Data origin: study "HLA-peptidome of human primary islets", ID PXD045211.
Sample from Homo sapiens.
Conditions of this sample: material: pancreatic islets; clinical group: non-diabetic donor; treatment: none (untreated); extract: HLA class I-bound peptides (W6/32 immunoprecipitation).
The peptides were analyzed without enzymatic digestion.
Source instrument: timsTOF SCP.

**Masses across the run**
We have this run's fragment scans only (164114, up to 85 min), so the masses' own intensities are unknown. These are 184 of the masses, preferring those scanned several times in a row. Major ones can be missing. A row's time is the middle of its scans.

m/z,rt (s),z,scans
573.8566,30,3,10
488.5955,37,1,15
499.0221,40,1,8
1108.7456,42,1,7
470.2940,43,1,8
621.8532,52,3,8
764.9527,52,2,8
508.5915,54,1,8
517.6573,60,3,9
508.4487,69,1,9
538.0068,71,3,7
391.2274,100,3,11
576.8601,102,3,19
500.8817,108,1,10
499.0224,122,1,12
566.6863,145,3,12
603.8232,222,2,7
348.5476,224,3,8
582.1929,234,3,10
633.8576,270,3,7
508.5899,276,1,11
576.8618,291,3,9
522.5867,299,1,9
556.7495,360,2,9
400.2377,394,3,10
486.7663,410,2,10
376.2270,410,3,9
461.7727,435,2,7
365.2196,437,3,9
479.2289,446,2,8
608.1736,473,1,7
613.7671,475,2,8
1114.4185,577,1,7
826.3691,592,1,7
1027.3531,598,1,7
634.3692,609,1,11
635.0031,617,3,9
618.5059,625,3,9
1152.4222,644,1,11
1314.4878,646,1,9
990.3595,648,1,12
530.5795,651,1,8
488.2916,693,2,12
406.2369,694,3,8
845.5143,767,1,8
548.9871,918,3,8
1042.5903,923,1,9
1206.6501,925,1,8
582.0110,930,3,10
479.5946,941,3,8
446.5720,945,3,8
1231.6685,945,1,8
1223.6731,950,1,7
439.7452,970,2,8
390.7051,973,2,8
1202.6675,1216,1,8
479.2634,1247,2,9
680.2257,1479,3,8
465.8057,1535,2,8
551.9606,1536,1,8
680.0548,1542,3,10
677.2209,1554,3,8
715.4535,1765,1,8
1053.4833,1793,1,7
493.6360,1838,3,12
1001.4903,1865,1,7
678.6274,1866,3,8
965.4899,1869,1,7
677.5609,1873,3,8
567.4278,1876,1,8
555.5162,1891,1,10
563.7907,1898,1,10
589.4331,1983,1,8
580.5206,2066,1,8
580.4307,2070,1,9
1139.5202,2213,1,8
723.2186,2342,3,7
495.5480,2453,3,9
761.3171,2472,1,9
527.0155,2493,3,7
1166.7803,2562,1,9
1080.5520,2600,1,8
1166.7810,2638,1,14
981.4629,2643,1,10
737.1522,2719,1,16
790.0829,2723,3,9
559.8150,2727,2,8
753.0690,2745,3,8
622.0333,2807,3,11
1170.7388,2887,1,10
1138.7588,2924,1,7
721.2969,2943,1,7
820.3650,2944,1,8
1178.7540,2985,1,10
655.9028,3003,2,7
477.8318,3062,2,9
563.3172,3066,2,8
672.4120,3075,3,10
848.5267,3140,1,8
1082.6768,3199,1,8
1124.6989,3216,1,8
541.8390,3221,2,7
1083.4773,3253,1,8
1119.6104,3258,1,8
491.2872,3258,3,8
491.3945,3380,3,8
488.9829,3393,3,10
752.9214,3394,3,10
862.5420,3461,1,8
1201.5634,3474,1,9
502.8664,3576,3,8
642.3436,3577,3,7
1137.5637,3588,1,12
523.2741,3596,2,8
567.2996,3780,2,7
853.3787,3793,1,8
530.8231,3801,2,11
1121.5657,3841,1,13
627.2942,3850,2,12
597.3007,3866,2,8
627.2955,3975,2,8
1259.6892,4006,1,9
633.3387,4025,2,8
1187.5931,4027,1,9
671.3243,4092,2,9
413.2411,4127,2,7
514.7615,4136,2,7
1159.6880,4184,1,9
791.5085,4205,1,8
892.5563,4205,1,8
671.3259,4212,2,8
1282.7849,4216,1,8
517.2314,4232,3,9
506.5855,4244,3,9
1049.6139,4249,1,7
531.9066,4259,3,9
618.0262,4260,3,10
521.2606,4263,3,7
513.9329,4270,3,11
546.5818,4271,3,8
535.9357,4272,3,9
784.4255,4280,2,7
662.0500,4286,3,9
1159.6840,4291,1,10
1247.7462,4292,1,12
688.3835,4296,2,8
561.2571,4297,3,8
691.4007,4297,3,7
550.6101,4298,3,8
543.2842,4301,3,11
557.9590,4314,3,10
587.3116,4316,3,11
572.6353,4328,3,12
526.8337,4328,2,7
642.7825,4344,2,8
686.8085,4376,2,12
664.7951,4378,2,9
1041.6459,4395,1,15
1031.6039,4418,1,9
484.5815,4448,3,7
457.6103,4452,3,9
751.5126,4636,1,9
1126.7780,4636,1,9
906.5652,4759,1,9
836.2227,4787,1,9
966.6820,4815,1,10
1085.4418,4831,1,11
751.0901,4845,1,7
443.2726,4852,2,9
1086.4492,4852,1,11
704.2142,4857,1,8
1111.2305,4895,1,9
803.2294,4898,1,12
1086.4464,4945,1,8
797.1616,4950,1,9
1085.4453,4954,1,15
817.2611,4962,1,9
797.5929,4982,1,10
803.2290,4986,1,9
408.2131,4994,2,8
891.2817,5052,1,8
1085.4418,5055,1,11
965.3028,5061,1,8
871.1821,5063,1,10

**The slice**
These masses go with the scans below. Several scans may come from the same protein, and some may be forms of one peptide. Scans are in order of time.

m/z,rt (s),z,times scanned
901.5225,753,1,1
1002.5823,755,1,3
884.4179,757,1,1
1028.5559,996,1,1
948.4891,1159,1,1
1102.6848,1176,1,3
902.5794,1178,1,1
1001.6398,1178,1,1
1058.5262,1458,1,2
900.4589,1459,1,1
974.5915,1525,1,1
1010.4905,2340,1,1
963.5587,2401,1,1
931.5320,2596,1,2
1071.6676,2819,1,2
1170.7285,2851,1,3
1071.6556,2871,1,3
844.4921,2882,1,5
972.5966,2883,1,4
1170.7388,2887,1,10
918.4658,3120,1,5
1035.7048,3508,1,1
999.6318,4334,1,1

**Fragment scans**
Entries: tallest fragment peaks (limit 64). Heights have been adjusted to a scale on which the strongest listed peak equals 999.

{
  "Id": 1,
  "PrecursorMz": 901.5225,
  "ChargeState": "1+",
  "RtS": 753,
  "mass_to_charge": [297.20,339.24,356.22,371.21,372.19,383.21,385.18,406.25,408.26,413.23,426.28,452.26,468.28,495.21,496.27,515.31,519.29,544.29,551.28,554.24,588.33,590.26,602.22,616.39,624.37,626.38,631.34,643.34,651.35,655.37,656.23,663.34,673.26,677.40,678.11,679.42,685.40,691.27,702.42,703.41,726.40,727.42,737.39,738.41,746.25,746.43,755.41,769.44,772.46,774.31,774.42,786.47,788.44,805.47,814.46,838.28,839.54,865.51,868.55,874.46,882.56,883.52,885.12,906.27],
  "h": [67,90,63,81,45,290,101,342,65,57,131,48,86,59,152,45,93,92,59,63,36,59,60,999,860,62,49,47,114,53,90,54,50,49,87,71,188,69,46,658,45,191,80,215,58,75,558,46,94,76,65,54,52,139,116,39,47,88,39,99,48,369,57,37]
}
Sequence: PTSPLKMK - 0.99
Source protein: SWI/SNF-related matrix-associated actin-dependent regulator of chromatin subfamily A member 5 (SMARCA5, O60264)
Peak annotations:
| m/z | ion |
|---|---|
| 339.24 | int(PLK) |
| 406.25 | y3 |
| 468.28 | a5 |
| 496.27 | b5 |
| 616.39 | y5 |
| 624.37 | b6 |
| 685.40 | y6-H2O |
| 703.41 | y6 |
| 727.42 | a7 |
| 737.39 | b7-H2O |
| 755.41 | b7 |
| 883.52 | p-H2O |

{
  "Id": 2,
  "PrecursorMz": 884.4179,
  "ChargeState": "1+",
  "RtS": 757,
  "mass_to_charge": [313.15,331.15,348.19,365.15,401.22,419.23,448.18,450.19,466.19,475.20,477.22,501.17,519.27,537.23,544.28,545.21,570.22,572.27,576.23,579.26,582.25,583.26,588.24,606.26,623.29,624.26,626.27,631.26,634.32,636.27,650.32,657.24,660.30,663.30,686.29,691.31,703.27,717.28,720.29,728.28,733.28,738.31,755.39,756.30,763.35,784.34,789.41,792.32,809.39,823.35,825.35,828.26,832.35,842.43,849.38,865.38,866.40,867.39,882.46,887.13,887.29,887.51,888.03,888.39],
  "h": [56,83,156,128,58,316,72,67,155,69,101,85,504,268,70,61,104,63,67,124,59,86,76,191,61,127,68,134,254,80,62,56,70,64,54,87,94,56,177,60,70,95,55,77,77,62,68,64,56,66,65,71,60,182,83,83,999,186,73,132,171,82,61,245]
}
Sequence: SYNTASNK - 0.99
Source protein: Large ribosomal subunit protein eL34 (RPL34, P49207)
Peak annotations:
| m/z | ion |
|---|---|
| 348.19 | y3 |
| 365.15 | b3 |
| 401.22 | y4-H2O |
| 419.23 | y4 |
| 448.18 | b4-H2O |
| 466.19 | b4 |
| 537.23 | b5 |
| 606.26 | b6-H2O |
| 624.26 | b6 |
| 634.32 | y6 |
| 720.29 | b7-H2O |
| 738.31 | b7 |
| 866.40 | p-H2O |
| 867.39 | p-NH3 |

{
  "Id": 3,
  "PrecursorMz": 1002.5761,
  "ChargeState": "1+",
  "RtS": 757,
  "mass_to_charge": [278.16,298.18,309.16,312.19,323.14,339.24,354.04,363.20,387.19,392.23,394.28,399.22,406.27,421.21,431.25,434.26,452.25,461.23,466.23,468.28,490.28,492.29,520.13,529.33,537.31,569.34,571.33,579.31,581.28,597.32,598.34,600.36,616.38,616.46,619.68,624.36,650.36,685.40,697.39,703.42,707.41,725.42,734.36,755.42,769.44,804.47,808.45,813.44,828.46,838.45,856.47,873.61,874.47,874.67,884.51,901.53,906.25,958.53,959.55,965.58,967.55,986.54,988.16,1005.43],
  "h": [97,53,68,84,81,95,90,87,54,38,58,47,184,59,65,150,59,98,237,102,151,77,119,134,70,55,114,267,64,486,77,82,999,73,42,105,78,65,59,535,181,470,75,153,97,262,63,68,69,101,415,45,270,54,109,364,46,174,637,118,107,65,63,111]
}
Compared with scan 1, this peptide measures about 101.05 Da heavier. The peaks in common include scan 1's y5 and y6. Moved by the same mass: that scan's b5 to 597.32 (b6 here), b6 to 725.42 (b7 here), b7 to 856.47 (b8 here).
Sequence: TPTSPLKMK - 0.99
Source protein: SWI/SNF-related matrix-associated actin-dependent regulator of chromatin subfamily A member 5 (SMARCA5, O60264)
Peak annotations:
| m/z | ion |
|---|---|
| 278.16 | y2 |
| 298.18 | int(SPL) |
| 339.24 | int(PLK) |
| 387.19 | b4 |
| 399.22 | int(TSPL) |
| 466.23 | b5-H2O |
| 569.34 | a6 |
| 579.31 | b6-H2O |
| 597.32 | b6 |
| 598.34 | b6 M+1 |
| 616.38 | y5 |
| 624.36 | int(PTSPLK) |
| 685.40 | y6-H2O |
| 703.42 | y6 |
| 707.41 | b7-H2O |
| 725.42 | b7 |
| 804.47 | y7 |
| 828.46 | a8 |
| 838.45 | b8-H2O |
| 856.47 | b8 |
| 884.51 | y8-NH3 |
| 901.53 | y8 |

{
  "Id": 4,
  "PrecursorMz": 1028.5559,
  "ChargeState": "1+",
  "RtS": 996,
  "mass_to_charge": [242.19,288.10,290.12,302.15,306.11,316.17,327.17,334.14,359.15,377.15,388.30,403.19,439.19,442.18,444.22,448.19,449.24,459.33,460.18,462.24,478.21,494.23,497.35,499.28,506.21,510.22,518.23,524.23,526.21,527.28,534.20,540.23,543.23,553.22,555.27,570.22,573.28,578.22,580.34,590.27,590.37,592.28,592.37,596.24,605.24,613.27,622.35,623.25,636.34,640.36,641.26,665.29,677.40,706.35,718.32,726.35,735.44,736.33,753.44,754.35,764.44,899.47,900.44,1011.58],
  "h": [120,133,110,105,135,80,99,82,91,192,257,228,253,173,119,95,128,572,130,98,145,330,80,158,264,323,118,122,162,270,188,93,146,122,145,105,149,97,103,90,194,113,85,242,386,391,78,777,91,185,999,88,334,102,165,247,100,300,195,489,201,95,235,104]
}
Sequence: YTSSMALKK - 0.99
Source protein: Electrogenic sodium bicarbonate cotransporter 1 (SLC4A4, Q9Y6R1)
Peak annotations:
| m/z | ion |
|---|---|
| 288.10 | int(SSM-H2O) |
| 290.12 | int(SMA) |
| 306.11 | int(SSM) |
| 316.17 | int(MAL) |
| 377.15 | int(SSMA) |
| 388.30 | y3 |
| 439.19 | b4 |
| 459.33 | y4 |
| 570.22 | b5 |
| 590.37 | y5 |
| 613.27 | a6 |
| 623.25 | b6-H2O |
| 641.26 | b6 |
| 677.40 | y6 |
| 726.35 | a7 |
| 736.33 | b7-H2O |
| 754.35 | b7 |
| 764.44 | y7 |

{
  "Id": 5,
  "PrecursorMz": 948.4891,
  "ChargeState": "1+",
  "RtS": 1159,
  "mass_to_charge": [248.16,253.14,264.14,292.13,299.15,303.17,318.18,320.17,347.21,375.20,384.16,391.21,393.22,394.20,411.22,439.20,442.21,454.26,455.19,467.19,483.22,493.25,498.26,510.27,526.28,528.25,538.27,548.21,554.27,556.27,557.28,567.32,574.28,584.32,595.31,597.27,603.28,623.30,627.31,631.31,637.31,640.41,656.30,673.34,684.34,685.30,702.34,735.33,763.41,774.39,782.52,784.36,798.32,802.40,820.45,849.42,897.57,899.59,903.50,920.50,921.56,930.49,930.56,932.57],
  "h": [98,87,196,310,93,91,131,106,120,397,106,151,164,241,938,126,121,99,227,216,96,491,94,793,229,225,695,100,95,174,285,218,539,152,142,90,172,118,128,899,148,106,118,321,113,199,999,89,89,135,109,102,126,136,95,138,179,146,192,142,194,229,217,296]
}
Sequence: VFAGYYTK - 0.99
Source protein: Procollagen-lysine,2-oxoglutarate 5-dioxygenase 2 (PLOD2, O00469)
Peak annotations:
| m/z | ion |
|---|---|
| 248.16 | y2 |
| 292.13 | int(AGY) |
| 318.18 | b3 |
| 347.21 | a4 |
| 375.20 | b4 |
| 384.16 | int(GYY) |
| 411.22 | y3 |
| 439.20 | int(FAGY) |
| 455.19 | int(AGYY) |
| 510.27 | a5 |
| 538.27 | b5 |
| 556.27 | y4-H2O |
| 574.28 | y4 |
| 631.31 | y5 |
| 684.34 | y6-H2O |
| 702.34 | y6 |
| 774.39 | a7 |
| 784.36 | b7-H2O |
| 802.40 | b7 |
| 849.42 | y7 |
| 930.49 | p-H2O |

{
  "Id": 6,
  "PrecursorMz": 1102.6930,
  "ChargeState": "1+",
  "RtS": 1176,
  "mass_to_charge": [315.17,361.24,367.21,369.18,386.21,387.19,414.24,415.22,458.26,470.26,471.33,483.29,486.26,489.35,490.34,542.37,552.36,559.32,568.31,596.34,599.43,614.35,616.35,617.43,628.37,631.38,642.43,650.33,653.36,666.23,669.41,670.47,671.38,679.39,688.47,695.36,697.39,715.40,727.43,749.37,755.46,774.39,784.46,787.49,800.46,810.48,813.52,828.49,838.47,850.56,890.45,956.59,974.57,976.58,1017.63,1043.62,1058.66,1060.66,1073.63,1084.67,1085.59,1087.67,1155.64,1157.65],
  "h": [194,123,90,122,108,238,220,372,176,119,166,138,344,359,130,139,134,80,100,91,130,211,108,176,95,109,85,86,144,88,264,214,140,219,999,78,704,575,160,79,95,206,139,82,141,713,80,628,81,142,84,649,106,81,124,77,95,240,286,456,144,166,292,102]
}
Sequence: TVVDAKTLKK - 0.99
Source protein: X-ray repair cross-complementing protein 5 (XRCC5, P13010)
Peak annotations:
| m/z | ion |
|---|---|
| 315.17 | int(DAK) |
| 414.24 | int(VDAK) |
| 415.22 | b4 |
| 458.26 | a5 |
| 471.33 | y4-H2O |
| 486.26 | b5 |
| 489.35 | y4 |
| 490.34 | y4 M+1 |
| 596.34 | b6-H2O |
| 599.43 | y5-H2O |
| 614.35 | b6 |
| 617.43 | y5 |
| 670.47 | y6-H2O |
| 688.47 | y6 |
| 697.39 | b7-H2O |
| 715.40 | b7 |
| 810.48 | b8-H2O |
| 828.49 | b8 |
| 956.59 | b9 |
| 1084.67 | p-H2O |

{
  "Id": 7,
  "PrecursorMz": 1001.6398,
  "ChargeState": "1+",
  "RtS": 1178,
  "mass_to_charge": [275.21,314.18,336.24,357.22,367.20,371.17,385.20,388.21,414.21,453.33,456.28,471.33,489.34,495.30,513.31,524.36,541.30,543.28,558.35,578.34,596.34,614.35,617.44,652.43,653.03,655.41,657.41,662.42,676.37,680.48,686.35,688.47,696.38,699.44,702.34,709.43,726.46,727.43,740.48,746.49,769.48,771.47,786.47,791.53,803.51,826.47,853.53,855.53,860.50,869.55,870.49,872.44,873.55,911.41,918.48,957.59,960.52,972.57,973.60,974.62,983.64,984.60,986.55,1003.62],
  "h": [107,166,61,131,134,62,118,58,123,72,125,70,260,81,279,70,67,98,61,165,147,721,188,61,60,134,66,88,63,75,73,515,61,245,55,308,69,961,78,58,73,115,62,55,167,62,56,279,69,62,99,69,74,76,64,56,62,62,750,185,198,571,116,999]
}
Against scan 6, this peptide measures about 101.05 Da lighter. Shared peaks include scan 6's y4, y5 and y6. Moved by the same mass: scan 6's b4 to 314.18 (b3 here), b5 to 385.20 (b4 here), b6 to 513.31 (b5 here), b7 to 614.35 (b6 here), b8 to 727.43 (b7 here).
Sequence: VVDAKTLKK - 0.99
Source protein: X-ray repair cross-complementing protein 5 (XRCC5, P13010)
Peak annotations:
| m/z | ion |
|---|---|
| 275.21 | y2 |
| 314.18 | b3 |
| 367.20 | b4-H2O |
| 385.20 | b4 |
| 471.33 | y4-H2O |
| 489.34 | y4 |
| 495.30 | b5-H2O |
| 513.31 | b5 |
| 596.34 | b6-H2O |
| 614.35 | b6 |
| 617.44 | y5 |
| 688.47 | y6 |
| 699.44 | a7 |
| 709.43 | b7-H2O |
| 727.43 | b7 |
| 786.47 | y7-NH3 |
| 803.51 | y7 |
| 855.53 | b8 |
| 983.64 | p-H2O |
| 984.60 | p-NH3 |

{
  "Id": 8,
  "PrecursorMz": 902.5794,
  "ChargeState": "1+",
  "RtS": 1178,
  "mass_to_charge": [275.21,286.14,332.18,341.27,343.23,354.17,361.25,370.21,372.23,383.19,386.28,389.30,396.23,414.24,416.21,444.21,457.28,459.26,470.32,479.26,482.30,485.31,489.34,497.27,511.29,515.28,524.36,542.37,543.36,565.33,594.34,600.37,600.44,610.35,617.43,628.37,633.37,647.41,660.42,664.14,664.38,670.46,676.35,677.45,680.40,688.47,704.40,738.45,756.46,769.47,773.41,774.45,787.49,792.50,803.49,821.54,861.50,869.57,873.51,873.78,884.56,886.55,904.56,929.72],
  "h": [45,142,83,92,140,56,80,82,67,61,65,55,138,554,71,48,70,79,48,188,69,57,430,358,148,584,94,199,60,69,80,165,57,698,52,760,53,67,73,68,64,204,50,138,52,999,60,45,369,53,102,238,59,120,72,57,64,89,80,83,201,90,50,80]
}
Against scan 7, the neutral mass is about 99.06 Da lighter. The peaks in common include that scan's y2, y4, y5 and y6. Moved by the same mass: scan 7's b4 to 286.14 (b3 here), b5 to 414.24 (b4 here), b6 to 515.28 (b5 here), b7 to 628.37 (b6 here), b8 to 756.46 (b7 here).
Sequence: VDAKTLKK - 0.99
Source protein: X-ray repair cross-complementing protein 5 (XRCC5, P13010)
Peak annotations:
| m/z | ion |
|---|---|
| 275.21 | y2 |
| 286.14 | b3 |
| 343.23 | int(KTL) |
| 396.23 | b4-H2O |
| 414.24 | b4 |
| 416.21 | int(DAKT) |
| 489.34 | y4 |
| 497.27 | b5-H2O |
| 515.28 | b5 |
| 600.37 | a6 |
| 610.35 | b6-H2O |
| 617.43 | y5 |
| 628.37 | b6 |
| 670.46 | y6-H2O |
| 688.47 | y6 |
| 738.45 | b7-H2O |
| 756.46 | b7 |
| 803.49 | y7 |
| 884.56 | p-H2O |

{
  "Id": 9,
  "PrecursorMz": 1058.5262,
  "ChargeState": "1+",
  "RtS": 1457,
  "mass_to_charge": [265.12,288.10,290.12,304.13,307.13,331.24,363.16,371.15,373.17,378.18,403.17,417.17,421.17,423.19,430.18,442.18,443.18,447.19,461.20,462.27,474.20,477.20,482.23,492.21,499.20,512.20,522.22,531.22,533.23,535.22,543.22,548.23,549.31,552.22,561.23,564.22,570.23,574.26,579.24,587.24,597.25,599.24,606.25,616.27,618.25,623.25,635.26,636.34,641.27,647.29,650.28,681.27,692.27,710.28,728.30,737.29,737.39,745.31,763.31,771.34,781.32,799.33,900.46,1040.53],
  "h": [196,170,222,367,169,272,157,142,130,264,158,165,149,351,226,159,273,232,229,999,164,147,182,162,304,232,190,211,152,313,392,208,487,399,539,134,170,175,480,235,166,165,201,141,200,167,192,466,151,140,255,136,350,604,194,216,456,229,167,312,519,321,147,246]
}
Sequence: GTYTSSMALK - 0.99
Source protein: Electrogenic sodium bicarbonate cotransporter 1 (SLC4A4, Q9Y6R1)
Peak annotations:
| m/z | ion |
|---|---|
| 290.12 | int(SMA) |
| 331.24 | y3 |
| 423.19 | b4 |
| 462.27 | y4 |
| 492.21 | b5-H2O |
| 549.31 | y5 |
| 579.24 | b6-H2O |
| 597.25 | b6 |
| 636.34 | y6 |
| 710.28 | b7-H2O |
| 728.30 | b7 |
| 737.39 | y7 |
| 771.34 | a8 |
| 781.32 | b8-H2O |
| 799.33 | b8 |
| 900.46 | y8 |
| 1040.53 | p-H2O |

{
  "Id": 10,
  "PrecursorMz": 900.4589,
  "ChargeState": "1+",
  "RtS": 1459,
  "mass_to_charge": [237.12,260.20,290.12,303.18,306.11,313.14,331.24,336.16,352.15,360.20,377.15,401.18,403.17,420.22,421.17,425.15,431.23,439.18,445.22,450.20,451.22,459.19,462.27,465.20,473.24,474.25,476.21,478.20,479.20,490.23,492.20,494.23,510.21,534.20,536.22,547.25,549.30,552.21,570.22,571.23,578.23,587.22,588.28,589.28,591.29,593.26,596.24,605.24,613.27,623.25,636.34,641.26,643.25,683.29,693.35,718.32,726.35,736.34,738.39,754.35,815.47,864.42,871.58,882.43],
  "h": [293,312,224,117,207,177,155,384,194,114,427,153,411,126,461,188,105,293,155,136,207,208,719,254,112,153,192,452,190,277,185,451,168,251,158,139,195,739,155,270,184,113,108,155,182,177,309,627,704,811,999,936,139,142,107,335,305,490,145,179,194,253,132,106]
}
Against scan 4, the neutral mass is about 128.10 Da lighter. Recurring here: scan 4's b4, b5, b6 and b7. Shifted by that mass: scan 4's y3 to 260.20 (y2 here), y4 to 331.24 (y3 here), y5 to 462.27 (y4 here), y6 to 549.30 (y5 here), y7 to 636.34 (y6 here).
Sequence: YTSSMALK - 0.99
Source protein: Electrogenic sodium bicarbonate cotransporter 1 (SLC4A4, Q9Y6R1)
Peak annotations:
| m/z | ion |
|---|---|
| 237.12 | a2 |
| 260.20 | y2 |
| 290.12 | int(SMA) |
| 306.11 | int(SSM) |
| 331.24 | y3 |
| 352.15 | b3 |
| 377.15 | int(SSMA) |
| 421.17 | b4-H2O |
| 439.18 | b4 |
| 462.27 | y4 |
| 549.30 | y5 |
| 552.21 | b5-H2O |
| 570.22 | b5 |
| 613.27 | a6 |
| 623.25 | b6-H2O |
| 636.34 | y6 |
| 641.26 | b6 |
| 726.35 | a7 |
| 736.34 | b7-H2O |
| 754.35 | b7 |
| 882.43 | p-H2O |

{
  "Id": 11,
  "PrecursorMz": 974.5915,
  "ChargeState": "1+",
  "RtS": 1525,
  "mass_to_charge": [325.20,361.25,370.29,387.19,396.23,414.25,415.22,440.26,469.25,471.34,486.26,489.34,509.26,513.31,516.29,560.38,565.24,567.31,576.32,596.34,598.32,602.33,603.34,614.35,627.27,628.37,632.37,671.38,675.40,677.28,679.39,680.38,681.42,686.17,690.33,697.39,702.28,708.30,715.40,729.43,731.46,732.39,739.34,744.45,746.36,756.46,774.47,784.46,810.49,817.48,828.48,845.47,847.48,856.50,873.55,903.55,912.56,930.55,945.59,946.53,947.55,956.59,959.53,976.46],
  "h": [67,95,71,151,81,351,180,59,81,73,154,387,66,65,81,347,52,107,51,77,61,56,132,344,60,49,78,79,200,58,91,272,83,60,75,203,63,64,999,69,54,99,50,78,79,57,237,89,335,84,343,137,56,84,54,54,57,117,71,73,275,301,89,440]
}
Relative to scan 6, this peptide measures about 128.10 Da lighter. The peaks in common include that scan's b4, b5, b6, b7 and b8. Shifted by that mass: that scan's y4 to 361.25 (y3 here), y5 to 489.34 (y4 here), y6 to 560.38 (y5 here).
Sequence: TVVDAKTLK - 0.99
Source protein: X-ray repair cross-complementing protein 5 (XRCC5, P13010)
Peak annotations:
| m/z | ion |
|---|---|
| 361.25 | y3 |
| 415.22 | b4 |
| 471.34 | y4-H2O |
| 486.26 | b5 |
| 489.34 | y4 |
| 560.38 | y5 |
| 596.34 | b6-H2O |
| 614.35 | b6 |
| 675.40 | y6 |
| 697.39 | b7-H2O |
| 715.40 | b7 |
| 756.46 | y7-H2O |
| 774.47 | y7 |
| 810.49 | b8-H2O |
| 828.48 | b8 |
| 856.50 | y8-NH3 |
| 873.55 | y8 |
| 956.59 | p-H2O |

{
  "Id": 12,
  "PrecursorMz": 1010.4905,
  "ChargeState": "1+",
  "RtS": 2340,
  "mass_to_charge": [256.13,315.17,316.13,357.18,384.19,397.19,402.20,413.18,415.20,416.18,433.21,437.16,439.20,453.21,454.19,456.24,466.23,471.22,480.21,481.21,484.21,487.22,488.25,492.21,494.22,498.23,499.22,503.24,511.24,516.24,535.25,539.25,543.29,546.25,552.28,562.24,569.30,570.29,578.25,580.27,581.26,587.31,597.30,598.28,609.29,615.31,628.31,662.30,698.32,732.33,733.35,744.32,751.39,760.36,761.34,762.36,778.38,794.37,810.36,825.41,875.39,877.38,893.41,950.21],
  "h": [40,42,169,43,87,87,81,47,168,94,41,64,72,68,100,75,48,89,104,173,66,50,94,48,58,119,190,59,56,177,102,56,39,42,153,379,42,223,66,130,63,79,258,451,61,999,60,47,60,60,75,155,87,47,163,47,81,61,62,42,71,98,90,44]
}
Sequence: SLNSNVYDV - 0.99
Source protein: Deubiquitinating protein VCPIP1 (VCPIP1, Q96JH7)
Peak annotations:
| m/z | ion |
|---|---|
| 315.17 | b3 |
| 384.19 | b4-H2O |
| 402.20 | b4 |
| 415.20 | int(NSNV) |
| 488.25 | a5 |
| 492.21 | int(NVYD) |
| 498.23 | b5-H2O |
| 499.22 | b5-NH3 |
| 516.24 | b5 |
| 587.31 | a6 |
| 597.30 | b6-H2O |
| 598.28 | b6-NH3 |
| 609.29 | y5 |
| 615.31 | b6 |
| 760.36 | b7-H2O |
| 778.38 | b7 |
| 810.36 | y7 |
| 875.39 | b8-H2O |
| 893.41 | b8 |

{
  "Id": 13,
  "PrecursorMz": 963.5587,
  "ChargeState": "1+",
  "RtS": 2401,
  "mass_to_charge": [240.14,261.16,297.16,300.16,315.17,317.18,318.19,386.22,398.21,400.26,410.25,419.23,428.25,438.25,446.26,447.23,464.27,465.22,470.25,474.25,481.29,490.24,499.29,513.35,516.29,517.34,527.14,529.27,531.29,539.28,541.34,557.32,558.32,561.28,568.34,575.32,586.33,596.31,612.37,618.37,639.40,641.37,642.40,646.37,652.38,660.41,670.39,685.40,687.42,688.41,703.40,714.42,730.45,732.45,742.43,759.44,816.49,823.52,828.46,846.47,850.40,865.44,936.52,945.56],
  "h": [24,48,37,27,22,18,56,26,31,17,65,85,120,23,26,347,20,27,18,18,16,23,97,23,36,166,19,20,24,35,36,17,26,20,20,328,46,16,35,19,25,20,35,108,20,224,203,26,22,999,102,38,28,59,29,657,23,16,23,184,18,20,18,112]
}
Sequence: FLGEKIASV - 0.99
Source protein: Protein FAM177A1 (FAM177A1, Q8N128)
Peak annotations:
| m/z | ion |
|---|---|
| 261.16 | b2 |
| 297.16 | int(GEK-H2O) |
| 300.16 | int(LGE) |
| 315.17 | int(GEK) |
| 318.19 | b3 |
| 400.26 | int(KIAS) |
| 419.23 | a4 |
| 428.25 | int(LGEK) |
| 447.23 | b4 |
| 517.34 | y5 |
| 557.32 | b5-H2O |
| 575.32 | b5 |
| 646.37 | y6 |
| 660.41 | a6 |
| 670.39 | b6-H2O |
| 685.40 | y7-H2O |
| 688.41 | b6 |
| 703.40 | y7 |
| 742.43 | b7-NH3 |
| 759.44 | b7 |
| 816.49 | y8 |
| 828.46 | b8-H2O |
| 846.47 | b8 |
| 945.56 | p-H2O |

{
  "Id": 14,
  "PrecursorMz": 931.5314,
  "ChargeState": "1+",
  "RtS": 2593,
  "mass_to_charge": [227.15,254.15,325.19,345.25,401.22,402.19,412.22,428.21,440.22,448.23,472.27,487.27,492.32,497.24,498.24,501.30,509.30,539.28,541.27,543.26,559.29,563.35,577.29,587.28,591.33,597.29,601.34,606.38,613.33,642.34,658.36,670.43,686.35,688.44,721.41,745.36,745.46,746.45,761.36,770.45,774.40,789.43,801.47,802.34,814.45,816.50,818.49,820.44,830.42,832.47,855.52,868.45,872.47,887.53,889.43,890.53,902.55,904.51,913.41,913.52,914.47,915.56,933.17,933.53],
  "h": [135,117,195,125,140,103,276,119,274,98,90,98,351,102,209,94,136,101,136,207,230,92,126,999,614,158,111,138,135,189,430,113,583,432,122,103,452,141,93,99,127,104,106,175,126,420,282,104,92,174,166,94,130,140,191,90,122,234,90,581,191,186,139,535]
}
Sequence: DAGPVFVKV - 0.99
Source protein: Fructosamine-3-kinase (FN3K, Q9H479)
Peak annotations:
| m/z | ion |
|---|---|
| 254.15 | int(GPV) |
| 325.19 | int(AGPV) |
| 345.25 | y3 |
| 401.22 | int(GPVF) |
| 412.22 | a5 |
| 440.22 | b5 |
| 492.32 | y4 |
| 559.29 | a6 |
| 587.28 | b6 |
| 658.36 | a7 |
| 686.35 | b7 |
| 688.44 | y6 |
| 745.46 | y7 |
| 814.45 | b8 |
| 816.50 | y8 |
| 913.52 | p-H2O |

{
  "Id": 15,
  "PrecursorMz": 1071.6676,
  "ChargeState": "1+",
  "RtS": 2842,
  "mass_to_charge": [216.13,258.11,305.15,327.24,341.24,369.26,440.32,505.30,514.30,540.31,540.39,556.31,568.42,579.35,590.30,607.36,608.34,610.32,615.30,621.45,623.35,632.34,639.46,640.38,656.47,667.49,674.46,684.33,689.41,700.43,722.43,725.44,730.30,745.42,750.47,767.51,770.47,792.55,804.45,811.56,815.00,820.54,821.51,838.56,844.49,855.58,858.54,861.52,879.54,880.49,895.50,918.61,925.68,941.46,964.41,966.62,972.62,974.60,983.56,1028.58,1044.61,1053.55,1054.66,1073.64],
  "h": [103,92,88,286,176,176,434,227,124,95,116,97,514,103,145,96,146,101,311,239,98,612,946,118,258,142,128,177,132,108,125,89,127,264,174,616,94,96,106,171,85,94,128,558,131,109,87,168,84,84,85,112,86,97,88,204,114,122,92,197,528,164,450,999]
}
Sequence: VKVLKAQAQS - 0.99
Source protein: Large ribosomal subunit protein eL34 (RPL34, P49207)
Peak annotations:
| m/z | ion |
|---|---|
| 305.15 | y3 |
| 327.24 | b3 |
| 440.32 | b4 |
| 568.42 | b5 |
| 615.30 | y6-NH3 |
| 621.45 | b6-H2O |
| 632.34 | y6 |
| 639.46 | b6 |
| 745.42 | y7 |
| 750.47 | b7-NH3 |
| 767.51 | b7 |
| 820.54 | b8-H2O |
| 821.51 | b8-NH3 |
| 838.56 | b8 |
| 844.49 | y8 |
| 966.62 | b9 |
| 1054.66 | p-NH3 |

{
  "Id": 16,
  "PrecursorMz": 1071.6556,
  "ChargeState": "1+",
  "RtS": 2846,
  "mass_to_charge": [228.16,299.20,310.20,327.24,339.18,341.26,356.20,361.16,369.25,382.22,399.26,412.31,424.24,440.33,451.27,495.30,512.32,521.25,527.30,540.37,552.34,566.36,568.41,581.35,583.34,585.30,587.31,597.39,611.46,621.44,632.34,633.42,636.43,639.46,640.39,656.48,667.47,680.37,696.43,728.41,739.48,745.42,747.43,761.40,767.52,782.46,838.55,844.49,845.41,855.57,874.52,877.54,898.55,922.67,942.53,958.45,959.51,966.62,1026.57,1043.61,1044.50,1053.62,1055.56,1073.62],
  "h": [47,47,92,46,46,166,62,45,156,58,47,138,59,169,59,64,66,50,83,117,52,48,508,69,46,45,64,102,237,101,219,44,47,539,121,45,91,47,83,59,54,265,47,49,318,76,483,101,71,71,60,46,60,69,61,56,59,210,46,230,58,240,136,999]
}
The same precursor as scan 15 and at about the same time. Shared peaks include that scan's b5, b6, b7, b8, b9, y6, y7 and y8.
Sequence: VKVLKAQAQS - 0.99
Source protein: Large ribosomal subunit protein eL34 (RPL34, P49207)
Peak annotations:
| m/z | ion |
|---|---|
| 327.24 | b3 |
| 341.26 | int(KVL) |
| 440.33 | b4 |
| 568.41 | b5 |
| 611.46 | a6 |
| 621.44 | b6-H2O |
| 632.34 | y6 |
| 639.46 | b6 |
| 745.42 | y7 |
| 767.52 | b7 |
| 838.55 | b8 |
| 844.49 | y8 |
| 966.62 | b9 |

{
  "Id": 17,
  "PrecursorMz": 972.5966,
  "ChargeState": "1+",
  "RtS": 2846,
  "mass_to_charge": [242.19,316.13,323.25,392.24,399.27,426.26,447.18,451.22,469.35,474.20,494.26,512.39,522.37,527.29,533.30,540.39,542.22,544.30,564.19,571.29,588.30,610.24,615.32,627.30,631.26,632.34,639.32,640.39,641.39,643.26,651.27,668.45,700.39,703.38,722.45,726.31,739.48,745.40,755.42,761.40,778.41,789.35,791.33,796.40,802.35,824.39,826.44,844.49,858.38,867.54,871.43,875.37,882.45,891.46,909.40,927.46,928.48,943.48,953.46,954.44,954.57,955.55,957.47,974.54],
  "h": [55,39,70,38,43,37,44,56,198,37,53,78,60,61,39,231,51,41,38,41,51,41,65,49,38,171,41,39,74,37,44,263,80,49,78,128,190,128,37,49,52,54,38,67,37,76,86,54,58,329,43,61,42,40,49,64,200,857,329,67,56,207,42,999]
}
Against scan 16, the neutral mass is about 99.06 Da lighter. Recurring here: scan 16's y6 and y8. Moved by the same mass: that scan's b5 to 469.35 (b4 here), b6 to 540.39 (b5 here), b7 to 668.45 (b6 here), b8 to 739.48 (b7 here), b9 to 867.54 (b8 here).
Sequence: KVLKAQAQS - 0.98
Source protein: Large ribosomal subunit protein eL34 (RPL34, P49207)
Peak annotations:
| m/z | ion |
|---|---|
| 469.35 | b4 |
| 512.39 | a5 |
| 522.37 | b5-H2O |
| 540.39 | b5 |
| 615.32 | y6-NH3 |
| 632.34 | y6 |
| 668.45 | b6 |
| 722.45 | b7-NH3 |
| 739.48 | b7 |
| 745.40 | y7 |
| 844.49 | y8 |
| 867.54 | b8 |
| 954.57 | p-H2O |
| 955.55 | p-NH3 |

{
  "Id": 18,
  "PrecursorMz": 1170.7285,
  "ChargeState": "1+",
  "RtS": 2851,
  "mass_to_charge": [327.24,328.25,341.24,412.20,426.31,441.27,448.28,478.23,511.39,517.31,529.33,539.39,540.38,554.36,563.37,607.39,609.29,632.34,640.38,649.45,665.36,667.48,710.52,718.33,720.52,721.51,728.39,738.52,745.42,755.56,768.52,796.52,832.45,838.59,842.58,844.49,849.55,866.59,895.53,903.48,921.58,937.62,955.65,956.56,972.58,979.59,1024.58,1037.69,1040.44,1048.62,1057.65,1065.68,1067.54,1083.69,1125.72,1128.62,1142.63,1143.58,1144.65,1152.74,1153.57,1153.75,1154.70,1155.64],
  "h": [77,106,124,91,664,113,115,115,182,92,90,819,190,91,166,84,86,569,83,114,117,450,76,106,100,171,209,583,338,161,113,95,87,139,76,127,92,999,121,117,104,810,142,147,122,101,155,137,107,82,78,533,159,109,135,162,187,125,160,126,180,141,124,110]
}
Relative to scan 15, the neutral mass is about 99.06 Da heavier. The peaks in common include that scan's y6, y7 and y8. Moved by the same mass: that scan's b3 to 426.31 (b4 here), b4 to 539.39 (b5 here), b5 to 667.48 (b6 here), b6 to 738.52 (b7 here), b7 to 866.59 (b8 here).
Sequence: VVKVLKAQAQS - 0.99
Source protein: Large ribosomal subunit protein eL34 (RPL34, P49207)
Peak annotations:
| m/z | ion |
|---|---|
| 327.24 | b3 |
| 426.31 | b4 |
| 511.39 | a5 |
| 539.39 | b5 |
| 632.34 | y6 |
| 667.48 | b6 |
| 710.52 | a7 |
| 720.52 | b7-H2O |
| 721.51 | b7-NH3 |
| 728.39 | y7-NH3 |
| 738.52 | b7 |
| 745.42 | y7 |
| 838.59 | a8 |
| 844.49 | y8 |
| 849.55 | b8-NH3 |
| 866.59 | b8 |
| 937.62 | b9 |
| 972.58 | y9 |
| 1037.69 | a10 |
| 1065.68 | b10 |
| 1152.74 | p-H2O |
| 1153.75 | p-H2O M+1 |

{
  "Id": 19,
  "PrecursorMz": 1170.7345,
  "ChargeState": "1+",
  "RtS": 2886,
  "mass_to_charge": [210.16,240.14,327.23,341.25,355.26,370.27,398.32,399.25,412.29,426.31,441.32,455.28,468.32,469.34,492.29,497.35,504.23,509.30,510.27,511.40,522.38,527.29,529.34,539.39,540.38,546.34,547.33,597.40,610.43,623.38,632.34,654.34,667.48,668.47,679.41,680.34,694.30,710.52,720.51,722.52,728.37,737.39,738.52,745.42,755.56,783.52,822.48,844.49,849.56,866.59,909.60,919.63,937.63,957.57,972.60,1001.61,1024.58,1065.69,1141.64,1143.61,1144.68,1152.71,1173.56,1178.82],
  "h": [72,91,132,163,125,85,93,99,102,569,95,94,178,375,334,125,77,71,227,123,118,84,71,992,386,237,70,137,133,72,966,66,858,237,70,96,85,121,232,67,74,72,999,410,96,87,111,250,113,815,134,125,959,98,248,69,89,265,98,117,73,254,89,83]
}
The same precursor as scan 18. Recurring here: that scan's b7, b8, b9, b10, y6, y7, y8 and y9.
Sequence: VVKVLKAQAQS - 0.99
Source protein: Large ribosomal subunit protein eL34 (RPL34, P49207)
Peak annotations:
| m/z | ion |
|---|---|
| 398.32 | a4 |
| 426.31 | b4 |
| 504.23 | y5 |
| 511.40 | a5 |
| 539.39 | b5 |
| 632.34 | y6 |
| 667.48 | b6 |
| 710.52 | a7 |
| 720.51 | b7-H2O |
| 738.52 | b7 |
| 745.42 | y7 |
| 844.49 | y8 |
| 849.56 | b8-NH3 |
| 866.59 | b8 |
| 919.63 | b9-H2O |
| 937.63 | b9 |
| 972.60 | y9 |
| 1065.69 | b10 |
| 1152.71 | p-H2O |

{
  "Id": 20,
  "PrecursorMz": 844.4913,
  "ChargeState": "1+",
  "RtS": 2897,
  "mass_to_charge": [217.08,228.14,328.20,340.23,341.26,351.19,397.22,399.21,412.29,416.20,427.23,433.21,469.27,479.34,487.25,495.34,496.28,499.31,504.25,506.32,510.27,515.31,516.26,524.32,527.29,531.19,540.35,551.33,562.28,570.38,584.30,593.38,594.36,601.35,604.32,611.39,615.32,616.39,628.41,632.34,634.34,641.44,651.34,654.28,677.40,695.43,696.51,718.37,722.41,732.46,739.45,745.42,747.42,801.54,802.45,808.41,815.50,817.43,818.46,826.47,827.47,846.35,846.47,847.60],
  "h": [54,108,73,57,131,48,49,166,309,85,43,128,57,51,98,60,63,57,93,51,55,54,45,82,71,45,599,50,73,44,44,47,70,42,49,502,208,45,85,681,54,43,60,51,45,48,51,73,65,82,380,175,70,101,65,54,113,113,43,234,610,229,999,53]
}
Compared with scan 17, the neutral mass is about 128.11 Da lighter. The peaks in common include that scan's y6. Shifted by that mass: scan 17's b5 to 412.29 (b4 here), b6 to 540.35 (b5 here), b8 to 739.45 (b7 here).
Sequence: VLKAQAQS - 0.99
Source protein: Large ribosomal subunit protein eL34 (RPL34, P49207)
Peak annotations:
| m/z | ion |
|---|---|
| 328.20 | int(KAQ) |
| 341.26 | b3 |
| 399.21 | int(AQAQ) |
| 412.29 | b4 |
| 433.21 | y4 |
| 504.25 | y5 |
| 540.35 | b5 |
| 593.38 | b6-H2O |
| 594.36 | b6-NH3 |
| 611.39 | b6 |
| 615.32 | y6-NH3 |
| 632.34 | y6 |
| 722.41 | b7-NH3 |
| 739.45 | b7 |
| 745.42 | y7 |
| 826.47 | p-H2O |
| 827.47 | p-NH3 |

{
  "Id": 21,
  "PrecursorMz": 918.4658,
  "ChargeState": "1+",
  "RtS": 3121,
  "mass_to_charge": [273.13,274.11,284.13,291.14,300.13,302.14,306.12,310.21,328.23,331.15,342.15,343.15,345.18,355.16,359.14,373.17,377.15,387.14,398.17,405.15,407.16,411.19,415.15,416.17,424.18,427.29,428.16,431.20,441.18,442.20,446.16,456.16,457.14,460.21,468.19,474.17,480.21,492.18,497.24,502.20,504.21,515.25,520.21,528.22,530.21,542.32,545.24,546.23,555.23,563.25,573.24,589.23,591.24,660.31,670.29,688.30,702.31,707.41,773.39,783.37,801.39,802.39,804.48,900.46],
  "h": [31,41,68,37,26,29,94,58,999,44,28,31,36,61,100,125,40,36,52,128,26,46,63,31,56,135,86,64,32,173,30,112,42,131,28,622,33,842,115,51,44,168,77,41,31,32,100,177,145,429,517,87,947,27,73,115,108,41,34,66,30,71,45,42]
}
Sequence: SMSADVPLV - 0.99
Source protein: Proliferating cell nuclear antigen (PCNA, P12004)
Peak annotations:
| m/z | ion |
|---|---|
| 274.11 | int(SAD) |
| 306.12 | b3 |
| 310.21 | y3-H2O |
| 328.23 | y3 |
| 359.14 | b4-H2O |
| 373.17 | int(SADV) |
| 377.15 | b4 |
| 405.15 | int(MSAD) |
| 427.29 | y4 |
| 474.17 | b5-H2O |
| 492.18 | b5 |
| 542.32 | y5 |
| 563.25 | a6 |
| 573.24 | b6-H2O |
| 591.24 | b6 |
| 660.31 | a7 |
| 670.29 | b7-H2O |
| 688.30 | b7 |
| 783.37 | b8-H2O |
| 900.46 | p-H2O |

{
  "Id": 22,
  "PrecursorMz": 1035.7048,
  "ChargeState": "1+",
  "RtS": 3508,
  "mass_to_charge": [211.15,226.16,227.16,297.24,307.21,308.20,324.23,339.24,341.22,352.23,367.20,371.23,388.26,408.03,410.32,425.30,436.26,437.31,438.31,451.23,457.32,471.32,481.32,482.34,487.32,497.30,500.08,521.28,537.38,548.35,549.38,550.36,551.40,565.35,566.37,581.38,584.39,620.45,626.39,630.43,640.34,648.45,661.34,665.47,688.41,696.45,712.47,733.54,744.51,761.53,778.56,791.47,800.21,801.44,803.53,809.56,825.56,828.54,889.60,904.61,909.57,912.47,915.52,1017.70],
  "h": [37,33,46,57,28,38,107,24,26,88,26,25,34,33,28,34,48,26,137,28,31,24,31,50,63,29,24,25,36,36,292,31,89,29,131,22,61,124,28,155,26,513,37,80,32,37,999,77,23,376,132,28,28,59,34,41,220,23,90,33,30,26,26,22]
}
Sequence: PLLPKVLQK - 0.99
Source protein: E3 SUMO-protein ligase ZBED1 (ZBED1, O96006)
Peak annotations:
| m/z | ion |
|---|---|
| 211.15 | b2 |
| 226.16 | int(PK) |
| 324.23 | b3 |
| 339.24 | int(LPK) |
| 341.22 | int(VLQ) |
| 388.26 | y3 |
| 438.31 | int(LPKV) |
| 487.32 | y4 |
| 549.38 | b5 |
| 566.37 | int(PKVLQ) |
| 620.45 | a6 |
| 630.43 | b6-H2O |
| 648.45 | b6 |
| 712.47 | y6 |
| 733.54 | a7 |
| 744.51 | b7-NH3 |
| 761.53 | b7 |
| 825.56 | y7 |
| 889.60 | b8 |
| 1017.70 | p-H2O |

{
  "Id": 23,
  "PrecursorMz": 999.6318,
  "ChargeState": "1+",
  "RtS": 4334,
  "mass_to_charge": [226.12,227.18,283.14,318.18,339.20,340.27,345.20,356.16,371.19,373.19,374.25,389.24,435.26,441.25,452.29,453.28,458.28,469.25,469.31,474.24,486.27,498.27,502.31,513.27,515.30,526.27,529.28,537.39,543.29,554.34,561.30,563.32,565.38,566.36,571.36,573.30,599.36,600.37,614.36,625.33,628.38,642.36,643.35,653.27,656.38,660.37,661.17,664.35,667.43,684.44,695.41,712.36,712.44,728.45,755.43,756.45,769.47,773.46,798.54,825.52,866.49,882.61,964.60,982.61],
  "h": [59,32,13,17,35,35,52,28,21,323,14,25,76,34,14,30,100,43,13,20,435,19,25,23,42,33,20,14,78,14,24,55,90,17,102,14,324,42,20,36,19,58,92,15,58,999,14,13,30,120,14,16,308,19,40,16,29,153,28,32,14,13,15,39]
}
Sequence: ILLPQFLGV - 0.99
Source protein: Tetraspanin-15 (TSPAN15, O95858)
Peak annotations:
| m/z | ion |
|---|---|
| 226.12 | int(PQ) |
| 227.18 | b2 |
| 318.18 | int(FLG) |
| 339.20 | int(LPQ) |
| 373.19 | int(PQF) |
| 435.26 | y4 |
| 452.29 | int(LLPQ) |
| 486.27 | int(LPQF) |
| 543.29 | int(PQFLG) |
| 563.32 | y5 |
| 565.38 | b5 |
| 643.35 | y6-NH3 |
| 660.37 | y6 |
| 684.44 | a6 |
| 695.41 | b6-NH3 |
| 712.44 | b6 |
| 773.46 | y7 |
| 825.52 | b7 |
| 982.61 | p-NH3 |

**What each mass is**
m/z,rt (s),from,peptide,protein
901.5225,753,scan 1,PTSPLKMK,SMARCA5
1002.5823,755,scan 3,TPTSPLKMK,SMARCA5
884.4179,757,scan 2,SYNTASNK,RPL34
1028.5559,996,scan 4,YTSSMALKK,SLC4A4
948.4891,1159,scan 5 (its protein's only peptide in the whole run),VFAGYYTK,PLOD2 (rests on one peptide)
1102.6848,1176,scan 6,TVVDAKTLKK,XRCC5
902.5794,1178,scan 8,VDAKTLKK,XRCC5
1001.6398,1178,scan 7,VVDAKTLKK,XRCC5
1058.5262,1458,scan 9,GTYTSSMALK,SLC4A4
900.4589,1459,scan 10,YTSSMALK,SLC4A4
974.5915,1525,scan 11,TVVDAKTLK,XRCC5
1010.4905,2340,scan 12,SLNSNVYDV,VCPIP1
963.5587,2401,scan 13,FLGEKIASV,FAM177A1
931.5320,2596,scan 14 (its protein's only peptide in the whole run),DAGPVFVKV,FN3K (rests on one peptide)
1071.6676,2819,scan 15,VKVLKAQAQS,RPL34
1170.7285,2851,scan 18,VVKVLKAQAQS,RPL34
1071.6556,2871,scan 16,VKVLKAQAQS,RPL34
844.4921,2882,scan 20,VLKAQAQS,RPL34
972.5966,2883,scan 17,KVLKAQAQS,RPL34
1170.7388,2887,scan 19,VVKVLKAQAQS,RPL34
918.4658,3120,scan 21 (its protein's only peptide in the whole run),SMSADVPLV,PCNA (rests on one peptide)
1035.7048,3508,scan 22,PLLPKVLQK,ZBED1
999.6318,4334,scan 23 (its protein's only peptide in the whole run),ILLPQFLGV,TSPAN15 (rests on one peptide)

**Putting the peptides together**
- Scans 1 and 3: 2 peptides of SWI/SNF-related matrix-associated actin-dependent regulator of chromatin subfamily A member 5 (SMARCA5, O60264). These scans cover residues 113-121 of its 1052 residues.
- Scans 2, 15, 16, 17, 18, 19 and 20: 5 peptides of Large ribosomal subunit protein eL34 (RPL34, P49207). These scans cover residues 12-19 and 103-113 of its 117 residues.
- Scans 4, 9 and 10: 3 peptides of Electrogenic sodium bicarbonate cotransporter 1 (SLC4A4, Q9Y6R1). These scans cover residues 702-712 of its 1079 residues.
- Scans 6, 7, 8 and 11: 4 peptides of X-ray repair cross-complementing protein 5 (XRCC5, P13010). These scans cover residues 277-286 of its 732 residues.